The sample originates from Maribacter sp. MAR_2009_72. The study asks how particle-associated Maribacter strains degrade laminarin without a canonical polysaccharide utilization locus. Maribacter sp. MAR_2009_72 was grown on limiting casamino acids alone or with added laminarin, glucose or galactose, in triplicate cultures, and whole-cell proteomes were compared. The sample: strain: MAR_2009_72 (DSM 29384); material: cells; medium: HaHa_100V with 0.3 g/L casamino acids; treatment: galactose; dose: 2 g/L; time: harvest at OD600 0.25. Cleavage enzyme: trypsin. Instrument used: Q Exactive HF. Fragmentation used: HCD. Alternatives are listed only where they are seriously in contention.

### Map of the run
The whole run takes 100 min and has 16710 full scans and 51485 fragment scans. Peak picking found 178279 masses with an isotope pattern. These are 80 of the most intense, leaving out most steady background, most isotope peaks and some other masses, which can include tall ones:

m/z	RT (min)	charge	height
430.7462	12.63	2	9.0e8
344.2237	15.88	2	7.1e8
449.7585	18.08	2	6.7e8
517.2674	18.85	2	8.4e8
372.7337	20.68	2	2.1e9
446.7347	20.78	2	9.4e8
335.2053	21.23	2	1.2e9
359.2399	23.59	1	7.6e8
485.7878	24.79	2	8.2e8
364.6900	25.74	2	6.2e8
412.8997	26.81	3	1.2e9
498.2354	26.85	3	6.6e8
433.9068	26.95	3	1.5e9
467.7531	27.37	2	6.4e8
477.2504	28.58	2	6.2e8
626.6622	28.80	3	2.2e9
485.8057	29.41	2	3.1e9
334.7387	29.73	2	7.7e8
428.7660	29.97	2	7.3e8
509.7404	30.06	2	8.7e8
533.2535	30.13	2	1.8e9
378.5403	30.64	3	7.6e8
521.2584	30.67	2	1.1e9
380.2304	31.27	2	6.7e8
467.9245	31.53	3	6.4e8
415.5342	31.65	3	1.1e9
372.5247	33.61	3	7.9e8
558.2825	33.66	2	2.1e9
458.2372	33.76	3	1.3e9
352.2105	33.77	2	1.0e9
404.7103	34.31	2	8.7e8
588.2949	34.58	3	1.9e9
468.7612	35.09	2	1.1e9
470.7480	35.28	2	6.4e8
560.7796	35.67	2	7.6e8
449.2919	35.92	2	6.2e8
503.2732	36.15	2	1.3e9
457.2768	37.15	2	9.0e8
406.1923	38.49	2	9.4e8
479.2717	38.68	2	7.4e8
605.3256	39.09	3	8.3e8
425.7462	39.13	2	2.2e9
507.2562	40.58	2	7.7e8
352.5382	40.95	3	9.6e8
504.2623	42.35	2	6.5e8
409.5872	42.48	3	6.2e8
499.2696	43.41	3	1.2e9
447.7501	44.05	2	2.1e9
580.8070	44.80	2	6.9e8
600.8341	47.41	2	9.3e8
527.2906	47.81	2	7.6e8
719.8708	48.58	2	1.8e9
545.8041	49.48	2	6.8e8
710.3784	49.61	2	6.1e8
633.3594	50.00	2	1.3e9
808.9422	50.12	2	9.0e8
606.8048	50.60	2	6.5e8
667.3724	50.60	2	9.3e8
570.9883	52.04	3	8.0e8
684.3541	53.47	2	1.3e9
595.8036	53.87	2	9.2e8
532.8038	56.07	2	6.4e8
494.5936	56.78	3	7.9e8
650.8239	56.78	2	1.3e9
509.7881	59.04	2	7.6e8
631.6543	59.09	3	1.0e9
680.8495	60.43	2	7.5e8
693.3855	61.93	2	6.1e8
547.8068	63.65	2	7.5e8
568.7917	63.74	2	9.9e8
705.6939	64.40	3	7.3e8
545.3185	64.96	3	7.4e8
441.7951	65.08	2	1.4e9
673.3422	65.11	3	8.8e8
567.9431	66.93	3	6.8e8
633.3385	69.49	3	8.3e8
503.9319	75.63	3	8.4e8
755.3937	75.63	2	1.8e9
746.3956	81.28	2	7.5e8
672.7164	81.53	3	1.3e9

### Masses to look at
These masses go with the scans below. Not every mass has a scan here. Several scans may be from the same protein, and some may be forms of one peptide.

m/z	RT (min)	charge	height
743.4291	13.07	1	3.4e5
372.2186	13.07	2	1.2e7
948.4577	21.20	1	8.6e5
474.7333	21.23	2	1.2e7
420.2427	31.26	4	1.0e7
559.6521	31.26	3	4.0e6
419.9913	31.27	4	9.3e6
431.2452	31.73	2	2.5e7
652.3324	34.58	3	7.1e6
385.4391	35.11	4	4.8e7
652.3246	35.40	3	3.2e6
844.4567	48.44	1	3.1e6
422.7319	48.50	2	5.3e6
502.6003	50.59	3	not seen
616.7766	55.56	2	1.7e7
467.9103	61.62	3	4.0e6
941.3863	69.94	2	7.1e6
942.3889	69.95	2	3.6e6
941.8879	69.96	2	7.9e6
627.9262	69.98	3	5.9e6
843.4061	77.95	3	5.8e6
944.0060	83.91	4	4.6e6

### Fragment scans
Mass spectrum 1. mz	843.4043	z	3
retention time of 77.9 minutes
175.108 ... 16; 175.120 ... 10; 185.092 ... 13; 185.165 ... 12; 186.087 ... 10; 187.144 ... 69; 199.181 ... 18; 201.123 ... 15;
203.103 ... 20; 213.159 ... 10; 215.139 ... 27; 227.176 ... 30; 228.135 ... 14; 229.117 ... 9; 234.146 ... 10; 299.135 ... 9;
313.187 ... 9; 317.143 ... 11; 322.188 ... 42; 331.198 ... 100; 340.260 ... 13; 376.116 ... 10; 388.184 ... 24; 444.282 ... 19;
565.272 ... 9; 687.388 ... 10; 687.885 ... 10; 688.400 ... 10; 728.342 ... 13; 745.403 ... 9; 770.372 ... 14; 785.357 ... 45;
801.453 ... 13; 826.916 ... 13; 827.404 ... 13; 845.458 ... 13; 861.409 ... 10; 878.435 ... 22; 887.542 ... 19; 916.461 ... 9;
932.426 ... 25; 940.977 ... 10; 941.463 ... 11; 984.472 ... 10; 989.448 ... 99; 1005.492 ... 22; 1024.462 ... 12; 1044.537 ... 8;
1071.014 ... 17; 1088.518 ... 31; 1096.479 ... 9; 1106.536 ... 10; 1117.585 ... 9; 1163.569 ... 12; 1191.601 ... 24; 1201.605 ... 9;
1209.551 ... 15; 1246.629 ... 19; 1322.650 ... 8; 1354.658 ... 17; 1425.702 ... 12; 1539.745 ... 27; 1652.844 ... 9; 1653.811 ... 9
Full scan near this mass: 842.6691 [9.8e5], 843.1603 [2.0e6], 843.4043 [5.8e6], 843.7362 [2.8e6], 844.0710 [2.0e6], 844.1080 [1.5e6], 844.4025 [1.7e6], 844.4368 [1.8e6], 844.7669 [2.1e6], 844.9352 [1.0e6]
Fragment ions: y3 = 331.198, b9 = 989.448, II internal = 227.176, y13 = 1539.745, y10 = 1191.601, b4 = 388.184, y17^2 = 1005.492, b2 = 203.103, y4 = 444.282, II-CO internal = 199.181, y18^2 = 1071.014, y11 = 1354.658, a2 = 175.108, DI-CO internal = 201.123, IN internal = 228.135, y13^2 = 770.372, b2-H2O = 185.092, y14^2 = 826.916, y7 = 801.453, y12 = 1425.702, y20^2 = 1163.569, b3 = 317.143, NA internal = 186.087, y2 = 234.146, y16^2 = 940.977, y19^2 = 1106.536, MED internal = 376.116, y8 = 916.461, DI internal = 229.117, b3-H2O = 299.135, y14 = 1652.844, y3-H2O = 313.187, y9 = 1044.537
Match: TTNAMEDIINAYFQDKNDIPSK
Chance of being right: 99%
Alternatives: none

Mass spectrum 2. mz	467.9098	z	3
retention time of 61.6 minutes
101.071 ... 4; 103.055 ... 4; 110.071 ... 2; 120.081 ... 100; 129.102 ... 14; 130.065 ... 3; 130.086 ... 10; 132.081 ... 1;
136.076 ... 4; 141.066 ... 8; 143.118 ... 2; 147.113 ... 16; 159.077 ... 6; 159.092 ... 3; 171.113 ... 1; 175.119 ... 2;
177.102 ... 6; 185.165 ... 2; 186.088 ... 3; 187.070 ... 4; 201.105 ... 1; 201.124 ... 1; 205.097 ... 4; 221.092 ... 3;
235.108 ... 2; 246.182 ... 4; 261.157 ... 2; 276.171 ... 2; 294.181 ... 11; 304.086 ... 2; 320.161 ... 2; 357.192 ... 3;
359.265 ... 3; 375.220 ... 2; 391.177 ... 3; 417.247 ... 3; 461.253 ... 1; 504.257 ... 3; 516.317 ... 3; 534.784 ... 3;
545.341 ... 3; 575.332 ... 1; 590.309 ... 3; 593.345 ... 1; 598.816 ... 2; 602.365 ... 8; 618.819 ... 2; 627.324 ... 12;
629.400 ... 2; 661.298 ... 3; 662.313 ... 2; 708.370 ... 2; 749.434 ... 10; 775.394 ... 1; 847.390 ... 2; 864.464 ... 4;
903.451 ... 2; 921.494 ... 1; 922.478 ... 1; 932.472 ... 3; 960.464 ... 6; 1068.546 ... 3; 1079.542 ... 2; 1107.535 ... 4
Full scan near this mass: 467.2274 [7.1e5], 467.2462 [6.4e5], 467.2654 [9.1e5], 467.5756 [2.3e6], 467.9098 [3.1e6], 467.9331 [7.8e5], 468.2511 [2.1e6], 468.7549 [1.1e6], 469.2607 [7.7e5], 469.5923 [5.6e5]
Fragment ions: immonium F = 120.081, y1 = 147.113, y1-H2O = 129.102, y10^2 = 627.324, y2 = 294.181, y1-NH3 = 130.086, a2 = 177.102, b2 = 205.097, b9 = 1107.535, immonium Q = 101.071, y6 = 864.464, y8^2 = 534.784, GQ internal = 186.088, immonium W = 159.092, a9 = 1079.542, y9^2 = 598.816, y5 = 708.370, y2-H2O = 276.171, y7 = 921.494, y7^2 = 461.253, y4-H2O = 575.332, y4 = 593.345
Match: FGQFGRDWLFK as its M+1 isotope
Chance of being right: 99%
Alternatives: none

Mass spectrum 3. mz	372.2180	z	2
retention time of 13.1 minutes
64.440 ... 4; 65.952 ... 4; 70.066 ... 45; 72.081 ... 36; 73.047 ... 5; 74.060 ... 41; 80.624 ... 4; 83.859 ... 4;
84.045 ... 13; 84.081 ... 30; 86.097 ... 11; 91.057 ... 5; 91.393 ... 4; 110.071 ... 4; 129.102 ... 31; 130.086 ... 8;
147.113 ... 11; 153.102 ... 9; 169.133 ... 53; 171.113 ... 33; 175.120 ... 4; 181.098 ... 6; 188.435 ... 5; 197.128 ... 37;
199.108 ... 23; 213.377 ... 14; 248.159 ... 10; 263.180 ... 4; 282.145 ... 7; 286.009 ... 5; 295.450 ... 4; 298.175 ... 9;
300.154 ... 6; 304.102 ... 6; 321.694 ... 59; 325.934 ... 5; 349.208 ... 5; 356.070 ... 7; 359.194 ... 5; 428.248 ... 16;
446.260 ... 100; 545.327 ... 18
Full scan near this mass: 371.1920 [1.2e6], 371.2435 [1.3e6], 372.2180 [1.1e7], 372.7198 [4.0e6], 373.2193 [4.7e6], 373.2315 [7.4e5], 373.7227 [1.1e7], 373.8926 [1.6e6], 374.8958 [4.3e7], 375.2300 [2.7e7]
Fragment ions: y4 = 446.260, y6^2 = 321.694, PV-CO internal = 169.133, immonium P = 70.066, a1 = 74.060, PV internal = 197.128, immonium V = 72.081, a2 = 171.113, y1-H2O = 129.102, immonium K-NH3 = 84.081, b2 = 199.108, y5 = 545.327, y4-H2O = 428.248, y1 = 147.113, y2 = 248.159, b3 = 298.175, y1-NH3 = 130.086, PTT-H2O internal = 282.145, b2-H2O = 181.098, PTT internal = 300.154, y3 = 349.208
Match: TPVPTTK
Chance of being right: 99%
Alternatives: none

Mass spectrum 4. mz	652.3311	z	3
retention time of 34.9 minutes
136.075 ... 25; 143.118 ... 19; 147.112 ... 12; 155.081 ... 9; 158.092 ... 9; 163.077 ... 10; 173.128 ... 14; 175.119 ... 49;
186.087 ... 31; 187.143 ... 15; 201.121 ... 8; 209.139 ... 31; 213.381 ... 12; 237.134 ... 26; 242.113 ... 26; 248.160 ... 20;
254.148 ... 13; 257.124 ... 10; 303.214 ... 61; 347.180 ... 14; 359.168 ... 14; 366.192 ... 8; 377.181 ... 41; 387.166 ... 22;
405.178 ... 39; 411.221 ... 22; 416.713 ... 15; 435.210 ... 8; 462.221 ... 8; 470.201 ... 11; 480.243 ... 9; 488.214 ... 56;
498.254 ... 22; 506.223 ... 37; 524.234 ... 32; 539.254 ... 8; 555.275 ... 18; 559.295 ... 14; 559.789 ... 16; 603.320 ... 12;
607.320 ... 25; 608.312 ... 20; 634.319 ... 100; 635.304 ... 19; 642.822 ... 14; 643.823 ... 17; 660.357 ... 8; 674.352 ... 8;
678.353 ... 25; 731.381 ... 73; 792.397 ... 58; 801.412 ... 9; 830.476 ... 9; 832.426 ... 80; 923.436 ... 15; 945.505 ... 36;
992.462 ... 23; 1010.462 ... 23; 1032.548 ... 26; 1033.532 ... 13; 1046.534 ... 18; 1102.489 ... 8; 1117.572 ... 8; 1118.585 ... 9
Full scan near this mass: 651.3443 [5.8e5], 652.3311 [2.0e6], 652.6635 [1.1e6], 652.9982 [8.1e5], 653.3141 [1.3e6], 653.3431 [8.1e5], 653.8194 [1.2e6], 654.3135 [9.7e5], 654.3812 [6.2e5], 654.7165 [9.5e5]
Fragment ions: y8 = 832.426, y7 = 731.381, y2 = 303.214, b7 = 792.397, y1 = 175.119, y9 = 945.505, AN internal = 186.087, a2 = 209.139, y10 = 1032.548, b2 = 237.134, b5 = 607.320, b6 = 678.353, b9-H2O = 992.462, b9 = 1010.462, b8 = 923.436, y8^2 = 416.713, SL-CO internal = 173.128, b3-H2O = 347.180, y5 = 603.320, ANA internal = 257.124, y1-NH3 = 158.092, b8^2 = 462.221, y7^2 = 366.192, SL internal = 201.121, y6 = 674.352
Match: HVQLEANMSLTGANADKR
Chance of being right: 99%
Alternatives: none

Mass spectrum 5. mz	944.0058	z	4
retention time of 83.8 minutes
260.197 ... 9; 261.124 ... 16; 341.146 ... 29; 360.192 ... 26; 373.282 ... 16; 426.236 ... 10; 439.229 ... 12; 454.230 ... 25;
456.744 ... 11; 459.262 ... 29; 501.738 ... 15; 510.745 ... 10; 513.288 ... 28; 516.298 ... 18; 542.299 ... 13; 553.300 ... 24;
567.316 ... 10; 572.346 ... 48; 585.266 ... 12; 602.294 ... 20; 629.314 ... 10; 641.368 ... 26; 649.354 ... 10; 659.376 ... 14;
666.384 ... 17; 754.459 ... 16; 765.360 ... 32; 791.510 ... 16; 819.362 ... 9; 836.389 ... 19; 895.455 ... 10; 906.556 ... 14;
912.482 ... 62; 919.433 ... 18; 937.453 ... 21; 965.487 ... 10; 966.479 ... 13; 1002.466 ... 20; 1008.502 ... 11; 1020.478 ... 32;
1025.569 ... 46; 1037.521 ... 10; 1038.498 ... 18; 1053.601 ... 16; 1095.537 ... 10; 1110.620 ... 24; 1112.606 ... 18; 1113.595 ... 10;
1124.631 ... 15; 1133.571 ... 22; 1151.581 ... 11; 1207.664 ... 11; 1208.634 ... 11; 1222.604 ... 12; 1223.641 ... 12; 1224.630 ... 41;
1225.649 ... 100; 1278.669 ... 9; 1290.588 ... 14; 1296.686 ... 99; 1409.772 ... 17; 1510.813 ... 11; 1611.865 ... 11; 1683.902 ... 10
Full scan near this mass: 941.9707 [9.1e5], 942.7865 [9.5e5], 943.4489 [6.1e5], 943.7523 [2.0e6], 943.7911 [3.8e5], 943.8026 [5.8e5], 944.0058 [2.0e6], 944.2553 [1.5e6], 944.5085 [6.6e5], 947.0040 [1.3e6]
Fragment ions: y11 = 1225.649, y12 = 1296.686, PYVVL internal = 572.346, PEN internal = 341.146, PYVV internal = 459.262, PYV internal = 360.192, b6-H2O = 641.368, LPEN internal = 454.230, PENIV internal = 553.300, y10 = 1110.620, PGVANY internal = 602.294, b10 = 1112.606, y13 = 1409.772, y7 = 791.510, y9 = 1053.601, y3 = 373.282, b7-H2O = 754.459, b6 = 659.376, b5-H2O = 542.299, PGVAN internal = 439.229, b11-H2O = 1207.664, y15 = 1611.865, y14 = 1510.813, y12-H2O = 1278.669, y2 = 260.197
Match: SIPYVVLPENIVPGVANYYATTIAN(deam)GFDFASILIK as its M+2 isotope
Chance of being right: 90%
Alternatives: none

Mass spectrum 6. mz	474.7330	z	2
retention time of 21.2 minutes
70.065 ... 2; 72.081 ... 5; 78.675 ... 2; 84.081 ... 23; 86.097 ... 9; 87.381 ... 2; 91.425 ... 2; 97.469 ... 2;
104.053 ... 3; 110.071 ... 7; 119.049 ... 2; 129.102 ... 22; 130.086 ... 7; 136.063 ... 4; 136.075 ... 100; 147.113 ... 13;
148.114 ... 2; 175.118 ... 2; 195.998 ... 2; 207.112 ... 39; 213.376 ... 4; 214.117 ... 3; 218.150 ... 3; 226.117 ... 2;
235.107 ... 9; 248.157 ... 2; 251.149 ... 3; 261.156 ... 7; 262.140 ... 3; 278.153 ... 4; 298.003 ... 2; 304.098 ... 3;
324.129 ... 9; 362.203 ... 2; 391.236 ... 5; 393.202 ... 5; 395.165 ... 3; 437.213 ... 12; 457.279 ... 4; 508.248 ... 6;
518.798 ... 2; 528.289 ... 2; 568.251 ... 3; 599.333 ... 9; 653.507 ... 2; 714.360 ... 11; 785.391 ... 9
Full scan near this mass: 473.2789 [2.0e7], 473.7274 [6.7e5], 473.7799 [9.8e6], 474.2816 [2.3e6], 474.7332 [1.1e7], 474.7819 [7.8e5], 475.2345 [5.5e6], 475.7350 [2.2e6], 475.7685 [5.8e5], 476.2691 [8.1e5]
Fragment ions: immonium Y = 136.075, a2 = 207.112, immonium K-NH3 = 84.081, y1-H2O = 129.102, y1 = 147.113, DAHL internal = 437.213, y6 = 714.360, y7 = 785.391, y5 = 599.333, immonium L/I = 86.097, b2 = 235.107, DAH internal = 324.129, y1-NH3 = 130.086, immonium H = 110.071, y3 = 391.236, y7^2 = 393.202, y2 = 278.153, HL internal = 251.149, ADAH internal = 395.165, immonium M = 104.053, y1+i = 148.114, y4 = 528.289
Match: YADAHLMK
Chance of being right: 99%
Alternatives: none

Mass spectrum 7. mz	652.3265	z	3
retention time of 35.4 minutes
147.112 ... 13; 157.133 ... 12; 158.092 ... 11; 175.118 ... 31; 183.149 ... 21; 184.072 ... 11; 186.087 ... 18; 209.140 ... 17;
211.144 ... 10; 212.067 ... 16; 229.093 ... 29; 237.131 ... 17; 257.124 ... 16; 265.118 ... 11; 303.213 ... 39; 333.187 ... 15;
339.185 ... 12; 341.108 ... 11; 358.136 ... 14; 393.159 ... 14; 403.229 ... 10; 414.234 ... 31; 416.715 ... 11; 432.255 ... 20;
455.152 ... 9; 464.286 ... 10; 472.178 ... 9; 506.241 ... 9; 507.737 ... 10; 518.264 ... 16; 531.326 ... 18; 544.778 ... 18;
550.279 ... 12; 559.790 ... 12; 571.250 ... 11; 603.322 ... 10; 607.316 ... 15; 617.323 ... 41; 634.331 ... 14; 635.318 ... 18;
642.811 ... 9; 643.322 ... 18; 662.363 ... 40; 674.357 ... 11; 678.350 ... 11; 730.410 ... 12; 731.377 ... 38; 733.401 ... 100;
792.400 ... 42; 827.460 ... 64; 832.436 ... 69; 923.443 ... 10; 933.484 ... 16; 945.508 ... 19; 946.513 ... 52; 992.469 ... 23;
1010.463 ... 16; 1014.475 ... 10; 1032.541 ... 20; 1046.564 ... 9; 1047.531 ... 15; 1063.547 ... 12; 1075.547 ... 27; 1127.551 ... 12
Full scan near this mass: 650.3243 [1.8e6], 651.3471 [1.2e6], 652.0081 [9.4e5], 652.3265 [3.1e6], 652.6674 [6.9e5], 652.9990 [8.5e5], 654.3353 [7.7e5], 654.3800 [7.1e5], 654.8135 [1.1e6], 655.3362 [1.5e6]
The same precursor as scan 4. The peaks in common include that scan's y2, y5, y6, y7, y8, y8^2, y9 and y10.
Fragment ions: y8 = 832.436, b7 = 792.400, y2 = 303.213, y7 = 731.377, y1 = 175.118, b9-H2O = 992.469, y10 = 1032.541, y9 = 945.508, a2 = 209.140, b2 = 237.131, ANA internal = 257.124, b9 = 1010.463, b5 = 607.316, y1-NH3 = 158.092, y6 = 674.357, y8^2 = 416.715, b6 = 678.350, b8 = 923.443, y5 = 603.322
Match: HVQLEANMSLTGANADKR
Chance of being right: 85%
Alternatives: none

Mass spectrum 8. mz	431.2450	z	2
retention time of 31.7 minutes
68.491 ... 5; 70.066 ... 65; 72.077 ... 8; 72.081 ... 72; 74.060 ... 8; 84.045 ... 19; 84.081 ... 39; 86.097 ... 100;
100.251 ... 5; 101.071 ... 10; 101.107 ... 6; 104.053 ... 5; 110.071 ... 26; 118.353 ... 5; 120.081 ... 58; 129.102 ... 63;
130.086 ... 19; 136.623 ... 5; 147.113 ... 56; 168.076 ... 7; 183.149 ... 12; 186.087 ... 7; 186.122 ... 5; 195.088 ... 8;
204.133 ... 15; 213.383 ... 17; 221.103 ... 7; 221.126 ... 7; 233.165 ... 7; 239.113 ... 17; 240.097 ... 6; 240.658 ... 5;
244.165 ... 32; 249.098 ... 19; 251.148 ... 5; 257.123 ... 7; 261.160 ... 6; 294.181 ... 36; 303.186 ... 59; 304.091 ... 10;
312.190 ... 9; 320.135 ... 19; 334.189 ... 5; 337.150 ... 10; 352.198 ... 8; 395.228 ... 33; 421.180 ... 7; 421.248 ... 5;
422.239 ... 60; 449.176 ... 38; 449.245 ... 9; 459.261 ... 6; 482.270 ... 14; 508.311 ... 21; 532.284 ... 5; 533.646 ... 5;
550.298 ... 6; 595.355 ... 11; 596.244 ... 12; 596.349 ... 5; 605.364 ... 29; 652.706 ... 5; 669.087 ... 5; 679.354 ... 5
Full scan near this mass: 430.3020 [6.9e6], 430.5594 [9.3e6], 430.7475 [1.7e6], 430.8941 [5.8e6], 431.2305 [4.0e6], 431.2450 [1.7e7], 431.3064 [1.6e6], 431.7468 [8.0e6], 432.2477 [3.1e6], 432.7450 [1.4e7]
Fragment ions: immonium L/I = 86.097, immonium P = 70.066, y1-H2O = 129.102, parent-H2O^2 = 422.239, y5^2 = 303.186, immonium F = 120.081, y1 = 147.113, immonium K-NH3 = 84.081, y2 = 294.181, y3 = 395.228, y5 = 605.364, y4 = 508.311, y1-NH3 = 130.086, immonium Q-NH3 = 84.045, b3-H2O = 239.113, b4-NH3 = 337.150, a1 = 101.071, PLT internal = 312.190, b5-H2O = 449.245, immonium T = 74.060, b3 = 257.123, b2 = 186.087, b2-H2O = 168.076, b6-H2O = 550.298, PLTF internal = 459.261, immonium K = 101.107, b3-NH3 = 240.097
Match: QGAPLTFK
Chance of being right: 99%
Alternatives: none

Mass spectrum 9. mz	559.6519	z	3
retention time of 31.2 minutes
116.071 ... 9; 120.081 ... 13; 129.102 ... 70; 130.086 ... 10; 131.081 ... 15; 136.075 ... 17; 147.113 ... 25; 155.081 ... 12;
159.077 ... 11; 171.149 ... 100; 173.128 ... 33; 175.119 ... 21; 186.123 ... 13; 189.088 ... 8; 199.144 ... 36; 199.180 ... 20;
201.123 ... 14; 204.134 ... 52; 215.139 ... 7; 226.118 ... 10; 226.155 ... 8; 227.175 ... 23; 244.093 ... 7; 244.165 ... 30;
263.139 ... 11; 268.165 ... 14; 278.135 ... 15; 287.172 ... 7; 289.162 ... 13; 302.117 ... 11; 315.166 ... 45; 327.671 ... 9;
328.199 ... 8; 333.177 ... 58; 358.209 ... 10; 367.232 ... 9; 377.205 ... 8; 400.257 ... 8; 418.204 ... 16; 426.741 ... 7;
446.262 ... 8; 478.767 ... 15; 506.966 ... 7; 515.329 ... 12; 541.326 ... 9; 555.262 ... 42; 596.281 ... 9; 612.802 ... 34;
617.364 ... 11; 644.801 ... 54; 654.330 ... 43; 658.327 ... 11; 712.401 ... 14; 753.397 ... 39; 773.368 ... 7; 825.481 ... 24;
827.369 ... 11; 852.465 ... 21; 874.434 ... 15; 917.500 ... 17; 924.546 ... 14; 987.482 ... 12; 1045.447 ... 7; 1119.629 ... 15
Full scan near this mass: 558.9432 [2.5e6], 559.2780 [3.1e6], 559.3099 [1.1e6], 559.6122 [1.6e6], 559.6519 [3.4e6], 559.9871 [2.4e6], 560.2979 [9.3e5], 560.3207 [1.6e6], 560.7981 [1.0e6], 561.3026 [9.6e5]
Fragment ions: y5 = 654.330, y4 = 555.262, y6 = 753.397, b9 = 825.481, y1 = 175.119, y7 = 852.465, y3 = 418.204, y4^2 = 278.135, y10 = 1119.629, a2 = 131.081, LPG internal = 268.165, b10 = 924.546, b8 = 712.401, y2 = 289.162, b2 = 159.077, ATGK internal = 358.209, PGIV internal = 367.232, y5^2 = 327.671, y6^2 = 377.205, TGKL internal = 400.257, y7^2 = 426.741, y14^3 = 506.966, TGK internal = 287.172
Match: SATGKLPGIVVVHENR
Chance of being right: 99%
Alternatives: none

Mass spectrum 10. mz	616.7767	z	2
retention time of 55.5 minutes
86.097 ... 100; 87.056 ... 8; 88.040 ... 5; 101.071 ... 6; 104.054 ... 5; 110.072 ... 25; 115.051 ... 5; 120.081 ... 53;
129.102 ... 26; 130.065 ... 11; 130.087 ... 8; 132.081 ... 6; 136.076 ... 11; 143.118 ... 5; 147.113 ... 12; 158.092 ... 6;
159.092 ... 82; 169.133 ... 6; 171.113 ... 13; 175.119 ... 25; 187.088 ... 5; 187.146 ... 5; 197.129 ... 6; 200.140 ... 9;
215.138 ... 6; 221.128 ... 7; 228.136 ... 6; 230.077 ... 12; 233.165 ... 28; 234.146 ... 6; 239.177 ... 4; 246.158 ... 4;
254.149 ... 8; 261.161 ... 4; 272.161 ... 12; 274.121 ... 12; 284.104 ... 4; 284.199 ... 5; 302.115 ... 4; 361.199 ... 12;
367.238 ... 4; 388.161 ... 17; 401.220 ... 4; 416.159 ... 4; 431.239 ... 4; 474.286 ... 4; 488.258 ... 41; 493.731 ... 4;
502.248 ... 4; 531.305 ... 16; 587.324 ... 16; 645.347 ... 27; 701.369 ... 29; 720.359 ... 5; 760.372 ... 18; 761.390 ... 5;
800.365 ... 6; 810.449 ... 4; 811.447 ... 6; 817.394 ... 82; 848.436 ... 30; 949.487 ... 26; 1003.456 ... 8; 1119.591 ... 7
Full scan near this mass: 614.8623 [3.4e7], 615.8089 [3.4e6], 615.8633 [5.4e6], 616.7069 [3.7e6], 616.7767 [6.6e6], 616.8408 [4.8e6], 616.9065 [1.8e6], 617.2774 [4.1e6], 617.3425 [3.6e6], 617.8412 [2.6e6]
Fragment ions: immonium L/I = 86.097, y7 = 817.394, immonium W = 159.092, y5 = 645.347, y1 = 175.119, y6 = 760.372, a4 = 388.161, y4 = 531.305, GL internal = 171.113, b3 = 230.077, y2 = 361.199, DW-CO internal = 274.121, a2 = 87.056, y1-NH3 = 158.092, y7-NH3 = 800.365, b2 = 115.051, immonium D = 88.040, GL-CO internal = 143.118, b4 = 416.159, y8^2 = 502.248, DW internal = 302.115, y8-NH3^2 = 493.731, y3 = 474.286
Match: GGDWGDNGLWR
Chance of being right: 99%
Alternatives: none

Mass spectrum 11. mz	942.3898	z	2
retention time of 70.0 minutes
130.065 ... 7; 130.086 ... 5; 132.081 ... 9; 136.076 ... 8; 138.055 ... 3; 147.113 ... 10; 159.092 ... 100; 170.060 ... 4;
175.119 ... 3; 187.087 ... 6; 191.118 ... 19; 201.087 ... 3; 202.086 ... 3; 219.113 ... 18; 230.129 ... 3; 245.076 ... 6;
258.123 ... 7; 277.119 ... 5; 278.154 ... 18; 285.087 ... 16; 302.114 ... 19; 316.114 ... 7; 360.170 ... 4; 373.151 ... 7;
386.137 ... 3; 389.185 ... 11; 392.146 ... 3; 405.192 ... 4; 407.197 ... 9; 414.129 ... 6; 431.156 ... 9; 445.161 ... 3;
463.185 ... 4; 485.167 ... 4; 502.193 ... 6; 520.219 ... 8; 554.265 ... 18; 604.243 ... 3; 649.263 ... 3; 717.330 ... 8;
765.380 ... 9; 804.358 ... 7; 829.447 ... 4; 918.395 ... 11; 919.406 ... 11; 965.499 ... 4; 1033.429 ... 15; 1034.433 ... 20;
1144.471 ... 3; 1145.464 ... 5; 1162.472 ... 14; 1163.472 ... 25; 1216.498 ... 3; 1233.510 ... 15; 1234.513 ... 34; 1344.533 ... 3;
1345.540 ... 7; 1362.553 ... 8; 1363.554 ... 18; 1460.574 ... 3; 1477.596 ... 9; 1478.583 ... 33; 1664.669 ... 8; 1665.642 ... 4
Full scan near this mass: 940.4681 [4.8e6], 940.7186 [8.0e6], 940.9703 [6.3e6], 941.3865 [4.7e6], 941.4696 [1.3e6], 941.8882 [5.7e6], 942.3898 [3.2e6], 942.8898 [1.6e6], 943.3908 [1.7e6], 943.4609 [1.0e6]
Fragment ions: immonium W = 159.092, y10+i = 1234.513, y9+i = 1163.472, y8+i = 1034.433, WD internal = 302.114, a2 = 191.118, y2 = 278.154, y11+i = 1363.554, y4 = 554.265, b2 = 219.113, y10 = 1233.510, y8 = 1033.429, y9 = 1162.472, y7+i = 919.406, y3-H2O = 389.185, y7 = 918.395, y1 = 147.113, y3 = 407.197, WDE internal = 431.156, immonium Y = 136.076, y5 = 717.330, b4 = 520.219, y11 = 1362.553, y6 = 804.358, AW internal = 258.123, y11-H2O+i = 1345.540, DEA internal = 316.114, AWD internal = 373.151, DE internal = 245.076, AWDE internal = 502.193, FE internal = 277.119, y1-NH3 = 130.086, b3 = 405.192, y11-H2O = 1344.533, b5 = 649.263, AW-CO internal = 230.129, EA internal = 201.087, y9-H2O = 1144.471
Match: FAWDEAEDNSYFEMK as its M+2 isotope
Chance of being right: 99%
Alternatives: none

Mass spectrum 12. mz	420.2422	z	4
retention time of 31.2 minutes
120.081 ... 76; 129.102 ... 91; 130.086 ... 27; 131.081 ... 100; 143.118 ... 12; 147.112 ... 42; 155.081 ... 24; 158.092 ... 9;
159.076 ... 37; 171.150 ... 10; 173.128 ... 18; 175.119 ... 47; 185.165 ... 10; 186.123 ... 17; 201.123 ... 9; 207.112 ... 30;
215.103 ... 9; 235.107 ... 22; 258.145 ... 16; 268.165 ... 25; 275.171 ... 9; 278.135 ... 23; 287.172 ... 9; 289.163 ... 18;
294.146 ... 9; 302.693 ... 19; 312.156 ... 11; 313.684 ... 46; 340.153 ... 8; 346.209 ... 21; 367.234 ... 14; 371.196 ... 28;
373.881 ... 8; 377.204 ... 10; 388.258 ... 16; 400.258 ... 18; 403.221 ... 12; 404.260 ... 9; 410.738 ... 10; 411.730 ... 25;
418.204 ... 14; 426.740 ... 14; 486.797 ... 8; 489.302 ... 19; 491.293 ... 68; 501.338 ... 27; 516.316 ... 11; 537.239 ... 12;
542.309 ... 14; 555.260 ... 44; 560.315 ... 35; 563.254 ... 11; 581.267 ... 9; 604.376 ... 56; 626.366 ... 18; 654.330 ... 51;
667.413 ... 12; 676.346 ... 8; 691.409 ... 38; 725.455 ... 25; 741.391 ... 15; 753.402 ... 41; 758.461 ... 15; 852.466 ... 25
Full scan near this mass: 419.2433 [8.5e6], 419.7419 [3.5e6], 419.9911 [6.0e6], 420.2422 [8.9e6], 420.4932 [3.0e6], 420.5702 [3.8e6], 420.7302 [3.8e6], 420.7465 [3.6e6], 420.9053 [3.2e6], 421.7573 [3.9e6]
Fragment ions: a2 = 131.081, y5 = 654.330, y1 = 175.119, y4 = 555.260, y6 = 753.402, b2 = 159.076, y10^2 = 560.315, LPG internal = 268.165, y7 = 852.466, y4^2 = 278.135, y2 = 289.163, TGKL internal = 400.258, PGIV internal = 367.234, y3 = 418.204, y7^2 = 426.740, y6^2 = 377.204, TGK internal = 287.172, y1-NH3 = 158.092, y10^3 = 373.881
Match: SATGKLPGIVVVHENR as its M+1 isotope
Chance of being right: 99%
Alternatives: none

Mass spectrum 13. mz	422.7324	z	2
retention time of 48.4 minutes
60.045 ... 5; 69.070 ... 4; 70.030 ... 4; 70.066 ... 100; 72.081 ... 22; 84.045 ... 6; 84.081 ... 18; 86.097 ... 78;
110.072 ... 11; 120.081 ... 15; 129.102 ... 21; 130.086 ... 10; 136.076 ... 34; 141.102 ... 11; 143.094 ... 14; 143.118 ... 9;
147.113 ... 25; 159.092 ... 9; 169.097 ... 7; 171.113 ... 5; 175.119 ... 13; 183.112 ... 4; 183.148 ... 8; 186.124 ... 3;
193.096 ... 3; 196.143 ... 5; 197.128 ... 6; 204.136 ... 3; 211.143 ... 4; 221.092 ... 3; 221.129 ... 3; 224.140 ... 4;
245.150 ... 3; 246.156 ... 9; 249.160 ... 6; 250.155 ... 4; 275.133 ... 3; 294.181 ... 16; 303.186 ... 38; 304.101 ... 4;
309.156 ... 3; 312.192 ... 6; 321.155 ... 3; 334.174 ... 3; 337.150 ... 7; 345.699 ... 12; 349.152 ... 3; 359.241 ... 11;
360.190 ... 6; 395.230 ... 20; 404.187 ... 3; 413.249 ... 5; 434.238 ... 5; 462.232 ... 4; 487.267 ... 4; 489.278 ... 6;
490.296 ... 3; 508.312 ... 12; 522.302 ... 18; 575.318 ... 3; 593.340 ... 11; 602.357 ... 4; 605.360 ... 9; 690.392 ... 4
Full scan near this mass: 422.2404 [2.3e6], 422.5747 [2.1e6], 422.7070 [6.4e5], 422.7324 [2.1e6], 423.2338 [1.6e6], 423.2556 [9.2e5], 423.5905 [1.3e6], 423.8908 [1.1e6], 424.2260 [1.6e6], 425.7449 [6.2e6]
Relative to scan 8, the neutral mass is about 17.03 Da lighter. The peaks in common include that scan's y1, y2, y3, y4, y5 and y5^2.
Fragment ions: immonium P = 70.066, immonium L/I = 86.097, y5^2 = 303.186, y1 = 147.113, y1-H2O = 129.102, y3 = 395.230, immonium K-NH3 = 84.081, y2 = 294.181, immonium F = 120.081, y4 = 508.312, AP-CO internal = 141.102, y1-NH3 = 130.086, y5 = 605.360, PL-CO internal = 183.148, AP internal = 169.097, b4 = 337.150, a1 = 84.045, PLT internal = 312.192, PL internal = 211.143, a4 = 309.156
Match: (pyro)-QGAPLTFK
Chance of being right: 99%
Alternatives: none
Apparently also in the isolation window: IGYIGAPAYIAR (3+), giving b2 = 171.113, y1 = 175.119, y2 = 246.156, b3 = 334.174, y3 = 359.241, y4 = 522.302, b6 = 575.318, y5 = 593.340, y6 = 690.392

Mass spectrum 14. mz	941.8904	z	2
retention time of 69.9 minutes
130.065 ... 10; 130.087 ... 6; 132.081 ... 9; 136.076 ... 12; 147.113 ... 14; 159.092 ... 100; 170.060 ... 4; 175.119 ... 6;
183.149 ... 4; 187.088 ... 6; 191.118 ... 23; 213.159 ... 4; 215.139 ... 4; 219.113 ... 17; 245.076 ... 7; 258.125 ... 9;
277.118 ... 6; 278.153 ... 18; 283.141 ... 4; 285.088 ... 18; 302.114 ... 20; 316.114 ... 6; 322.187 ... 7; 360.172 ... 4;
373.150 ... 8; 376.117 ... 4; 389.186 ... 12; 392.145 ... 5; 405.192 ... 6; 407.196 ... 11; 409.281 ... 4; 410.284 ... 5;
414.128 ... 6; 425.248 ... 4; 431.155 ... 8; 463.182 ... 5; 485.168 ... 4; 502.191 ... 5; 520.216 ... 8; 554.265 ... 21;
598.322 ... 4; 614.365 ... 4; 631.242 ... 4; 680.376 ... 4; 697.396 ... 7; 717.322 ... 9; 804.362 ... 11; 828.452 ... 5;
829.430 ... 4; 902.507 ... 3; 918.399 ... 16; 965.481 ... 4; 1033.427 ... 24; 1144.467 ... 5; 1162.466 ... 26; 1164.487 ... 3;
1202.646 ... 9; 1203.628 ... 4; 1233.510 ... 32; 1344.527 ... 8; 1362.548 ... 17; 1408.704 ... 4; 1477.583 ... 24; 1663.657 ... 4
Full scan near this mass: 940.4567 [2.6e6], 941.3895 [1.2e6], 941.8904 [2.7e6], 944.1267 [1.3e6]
Fragment ions: immonium W = 159.092, y10 = 1233.510, y9 = 1162.466, y12 = 1477.583, y8 = 1033.427, a2 = 191.118, y4 = 554.265, WD internal = 302.114, y2 = 278.153, b2 = 219.113, y11 = 1362.548, y7 = 918.399, y1 = 147.113, y3-H2O = 389.186, immonium Y = 136.076, y6 = 804.362, y3 = 407.196, y5 = 717.322, AW internal = 258.125, WDE internal = 431.155, b4 = 520.216, AWD internal = 373.150, y11-H2O = 1344.527, DE internal = 245.076, b3 = 405.192, DEA internal = 316.114, y1-NH3 = 130.087, FE internal = 277.118, y9-H2O = 1144.467, AWDE internal = 502.191, y13 = 1663.657, b5-H2O = 631.242
Match: FAWDEAEDNSYFEMK as its M+1 isotope
Chance of being right: 99%
Alternatives: none

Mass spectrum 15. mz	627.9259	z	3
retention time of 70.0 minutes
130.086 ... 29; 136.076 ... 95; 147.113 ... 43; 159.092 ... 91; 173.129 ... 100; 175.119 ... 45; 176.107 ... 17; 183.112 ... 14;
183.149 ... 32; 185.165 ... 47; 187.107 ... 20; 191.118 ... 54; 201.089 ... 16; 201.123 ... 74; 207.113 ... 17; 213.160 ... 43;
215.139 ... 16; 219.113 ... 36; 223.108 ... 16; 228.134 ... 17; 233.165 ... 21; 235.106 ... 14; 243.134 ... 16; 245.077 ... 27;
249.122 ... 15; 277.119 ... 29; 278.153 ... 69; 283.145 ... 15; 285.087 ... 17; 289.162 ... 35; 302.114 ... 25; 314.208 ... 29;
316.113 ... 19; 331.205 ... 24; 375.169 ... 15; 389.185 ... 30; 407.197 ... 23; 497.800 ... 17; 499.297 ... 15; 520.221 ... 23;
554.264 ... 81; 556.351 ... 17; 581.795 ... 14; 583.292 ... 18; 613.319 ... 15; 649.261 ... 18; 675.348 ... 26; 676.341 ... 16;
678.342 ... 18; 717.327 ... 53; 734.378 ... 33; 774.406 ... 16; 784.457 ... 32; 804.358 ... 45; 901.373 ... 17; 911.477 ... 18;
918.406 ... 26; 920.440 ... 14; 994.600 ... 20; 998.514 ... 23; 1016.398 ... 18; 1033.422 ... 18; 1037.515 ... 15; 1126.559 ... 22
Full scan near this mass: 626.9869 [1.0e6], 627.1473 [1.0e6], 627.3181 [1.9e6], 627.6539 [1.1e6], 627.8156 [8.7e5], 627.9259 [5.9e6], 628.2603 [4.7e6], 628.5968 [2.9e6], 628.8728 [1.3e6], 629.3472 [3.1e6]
Fragment ions: immonium Y = 136.076, immonium W = 159.092, y4 = 554.264, y2 = 278.153, a2 = 191.118, y5 = 717.327, y6 = 804.358, y1 = 147.113, b2 = 219.113, y3-H2O = 389.185, y1-NH3 = 130.086, FE internal = 277.119, DE internal = 245.077, y7 = 918.406, WD internal = 302.114, b4 = 520.221, y3 = 407.197, DEA internal = 316.113, y8 = 1033.422, b5 = 649.261, y8-NH3 = 1016.398, y7-NH3 = 901.373, EA internal = 201.089, FE-CO internal = 249.122
Match: FAWDEAEDNSYFEMK
Chance of being right: 99%
Alternatives: none

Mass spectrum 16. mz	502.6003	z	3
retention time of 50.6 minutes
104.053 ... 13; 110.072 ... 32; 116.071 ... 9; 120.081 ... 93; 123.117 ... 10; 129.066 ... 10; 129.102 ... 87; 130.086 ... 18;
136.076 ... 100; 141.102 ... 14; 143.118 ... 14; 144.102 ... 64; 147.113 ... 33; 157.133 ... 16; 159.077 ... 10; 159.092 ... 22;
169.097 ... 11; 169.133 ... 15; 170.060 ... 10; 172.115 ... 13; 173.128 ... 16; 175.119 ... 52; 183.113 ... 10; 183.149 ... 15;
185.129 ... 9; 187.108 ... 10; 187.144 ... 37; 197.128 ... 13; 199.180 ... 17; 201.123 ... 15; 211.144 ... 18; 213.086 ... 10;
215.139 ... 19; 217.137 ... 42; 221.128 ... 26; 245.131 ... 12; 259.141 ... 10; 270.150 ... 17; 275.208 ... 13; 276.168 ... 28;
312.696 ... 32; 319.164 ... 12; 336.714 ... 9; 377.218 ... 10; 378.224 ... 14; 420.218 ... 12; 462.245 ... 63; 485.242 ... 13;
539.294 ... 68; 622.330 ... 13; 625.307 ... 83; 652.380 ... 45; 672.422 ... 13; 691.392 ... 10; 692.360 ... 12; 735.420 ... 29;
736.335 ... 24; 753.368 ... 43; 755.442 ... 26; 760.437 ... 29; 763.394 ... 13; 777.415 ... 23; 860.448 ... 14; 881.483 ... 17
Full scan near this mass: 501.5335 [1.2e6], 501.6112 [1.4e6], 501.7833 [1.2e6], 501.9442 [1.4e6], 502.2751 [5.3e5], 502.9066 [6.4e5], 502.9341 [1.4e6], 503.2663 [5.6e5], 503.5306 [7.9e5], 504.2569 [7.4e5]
Fragment ions: immonium Y = 136.076, y4 = 625.307, b5 = 539.294, y3 = 462.245, y1 = 175.119, b6 = 652.380, y5 = 753.368, b7-H2O = 735.420, y2 = 276.168, y5-NH3 = 736.335, immonium W = 159.092, b5^2 = 270.150, b8 = 881.483, a2 = 143.118, b7^2 = 377.218, y2-NH3 = 259.141
Match: LGRPDLTQYWTR
Chance of being right: 99%
Alternatives: none

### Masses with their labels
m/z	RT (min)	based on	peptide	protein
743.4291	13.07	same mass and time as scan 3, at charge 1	TPVPTTK	-
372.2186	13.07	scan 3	TPVPTTK	-
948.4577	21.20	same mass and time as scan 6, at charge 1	YADAHLMK	Starch-binding associating with outer membrane (A0ABY0V070)
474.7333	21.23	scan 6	YADAHLMK	Starch-binding associating with outer membrane (A0ABY0V070)
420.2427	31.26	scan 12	SATGKLPGIVVVHENR as its M+1 isotope	-
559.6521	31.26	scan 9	SATGKLPGIVVVHENR	-
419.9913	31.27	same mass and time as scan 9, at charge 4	SATGKLPGIVVVHENR	-
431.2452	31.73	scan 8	QGAPLTFK	Starch-binding associating with outer membrane (A0ABY0V070)
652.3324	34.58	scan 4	HVQLEANMSLTGANADKR	a variant or close relative of Prokaryotic molybdopterin-containing oxidoreductase family, iron-sulfur binding subunit (A0ABY0USE0)
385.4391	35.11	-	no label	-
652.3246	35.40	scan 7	HVQLEANMSLTGANADKR	a variant or close relative of Prokaryotic molybdopterin-containing oxidoreductase family, iron-sulfur binding subunit (A0ABY0USE0)
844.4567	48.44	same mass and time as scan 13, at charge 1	(pyro)-QGAPLTFK	Starch-binding associating with outer membrane (A0ABY0V070)
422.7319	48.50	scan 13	(pyro)-QGAPLTFK	Starch-binding associating with outer membrane (A0ABY0V070)
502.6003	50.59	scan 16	LGRPDLTQYWTR	-
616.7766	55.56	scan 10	GGDWGDNGLWR	Starch-binding associating with outer membrane (A0ABY0V070)
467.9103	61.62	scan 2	FGQFGRDWLFK as its M+1 isotope	Starch-binding associating with outer membrane (A0ABY0V070)
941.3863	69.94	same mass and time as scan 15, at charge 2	FAWDEAEDNSYFEMK	-
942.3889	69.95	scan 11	FAWDEAEDNSYFEMK as its M+2 isotope	-
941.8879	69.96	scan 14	FAWDEAEDNSYFEMK as its M+1 isotope	-
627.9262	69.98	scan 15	FAWDEAEDNSYFEMK	-
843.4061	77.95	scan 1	TTNAMEDIINAYFQDKNDIPSK	-
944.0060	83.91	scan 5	SIPYVVLPENIVPGVANYYATTIAN(deam)GFDFASILIK as its M+2 isotope	Prokaryotic molybdopterin-containing oxidoreductase family, iron-sulfur binding subunit (A0ABY0USE0)

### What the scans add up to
- Scans 2, 6, 8, 10 and 13: 4 peptides of Starch-binding associating with outer membrane (SAMN05192545_3840, A0ABY0V070, Maribacter dokdonensis). These scans cover residues 81-91, 380-387, 430-437 and 494-504 of its 536 residues.
- Scans 4, 5 and 7: 2 peptides of Prokaryotic molybdopterin-containing oxidoreductase family, iron-sulfur binding subunit (SAMN05192545_2802, A0ABY0USE0, Maribacter dokdonensis) or of its close relatives.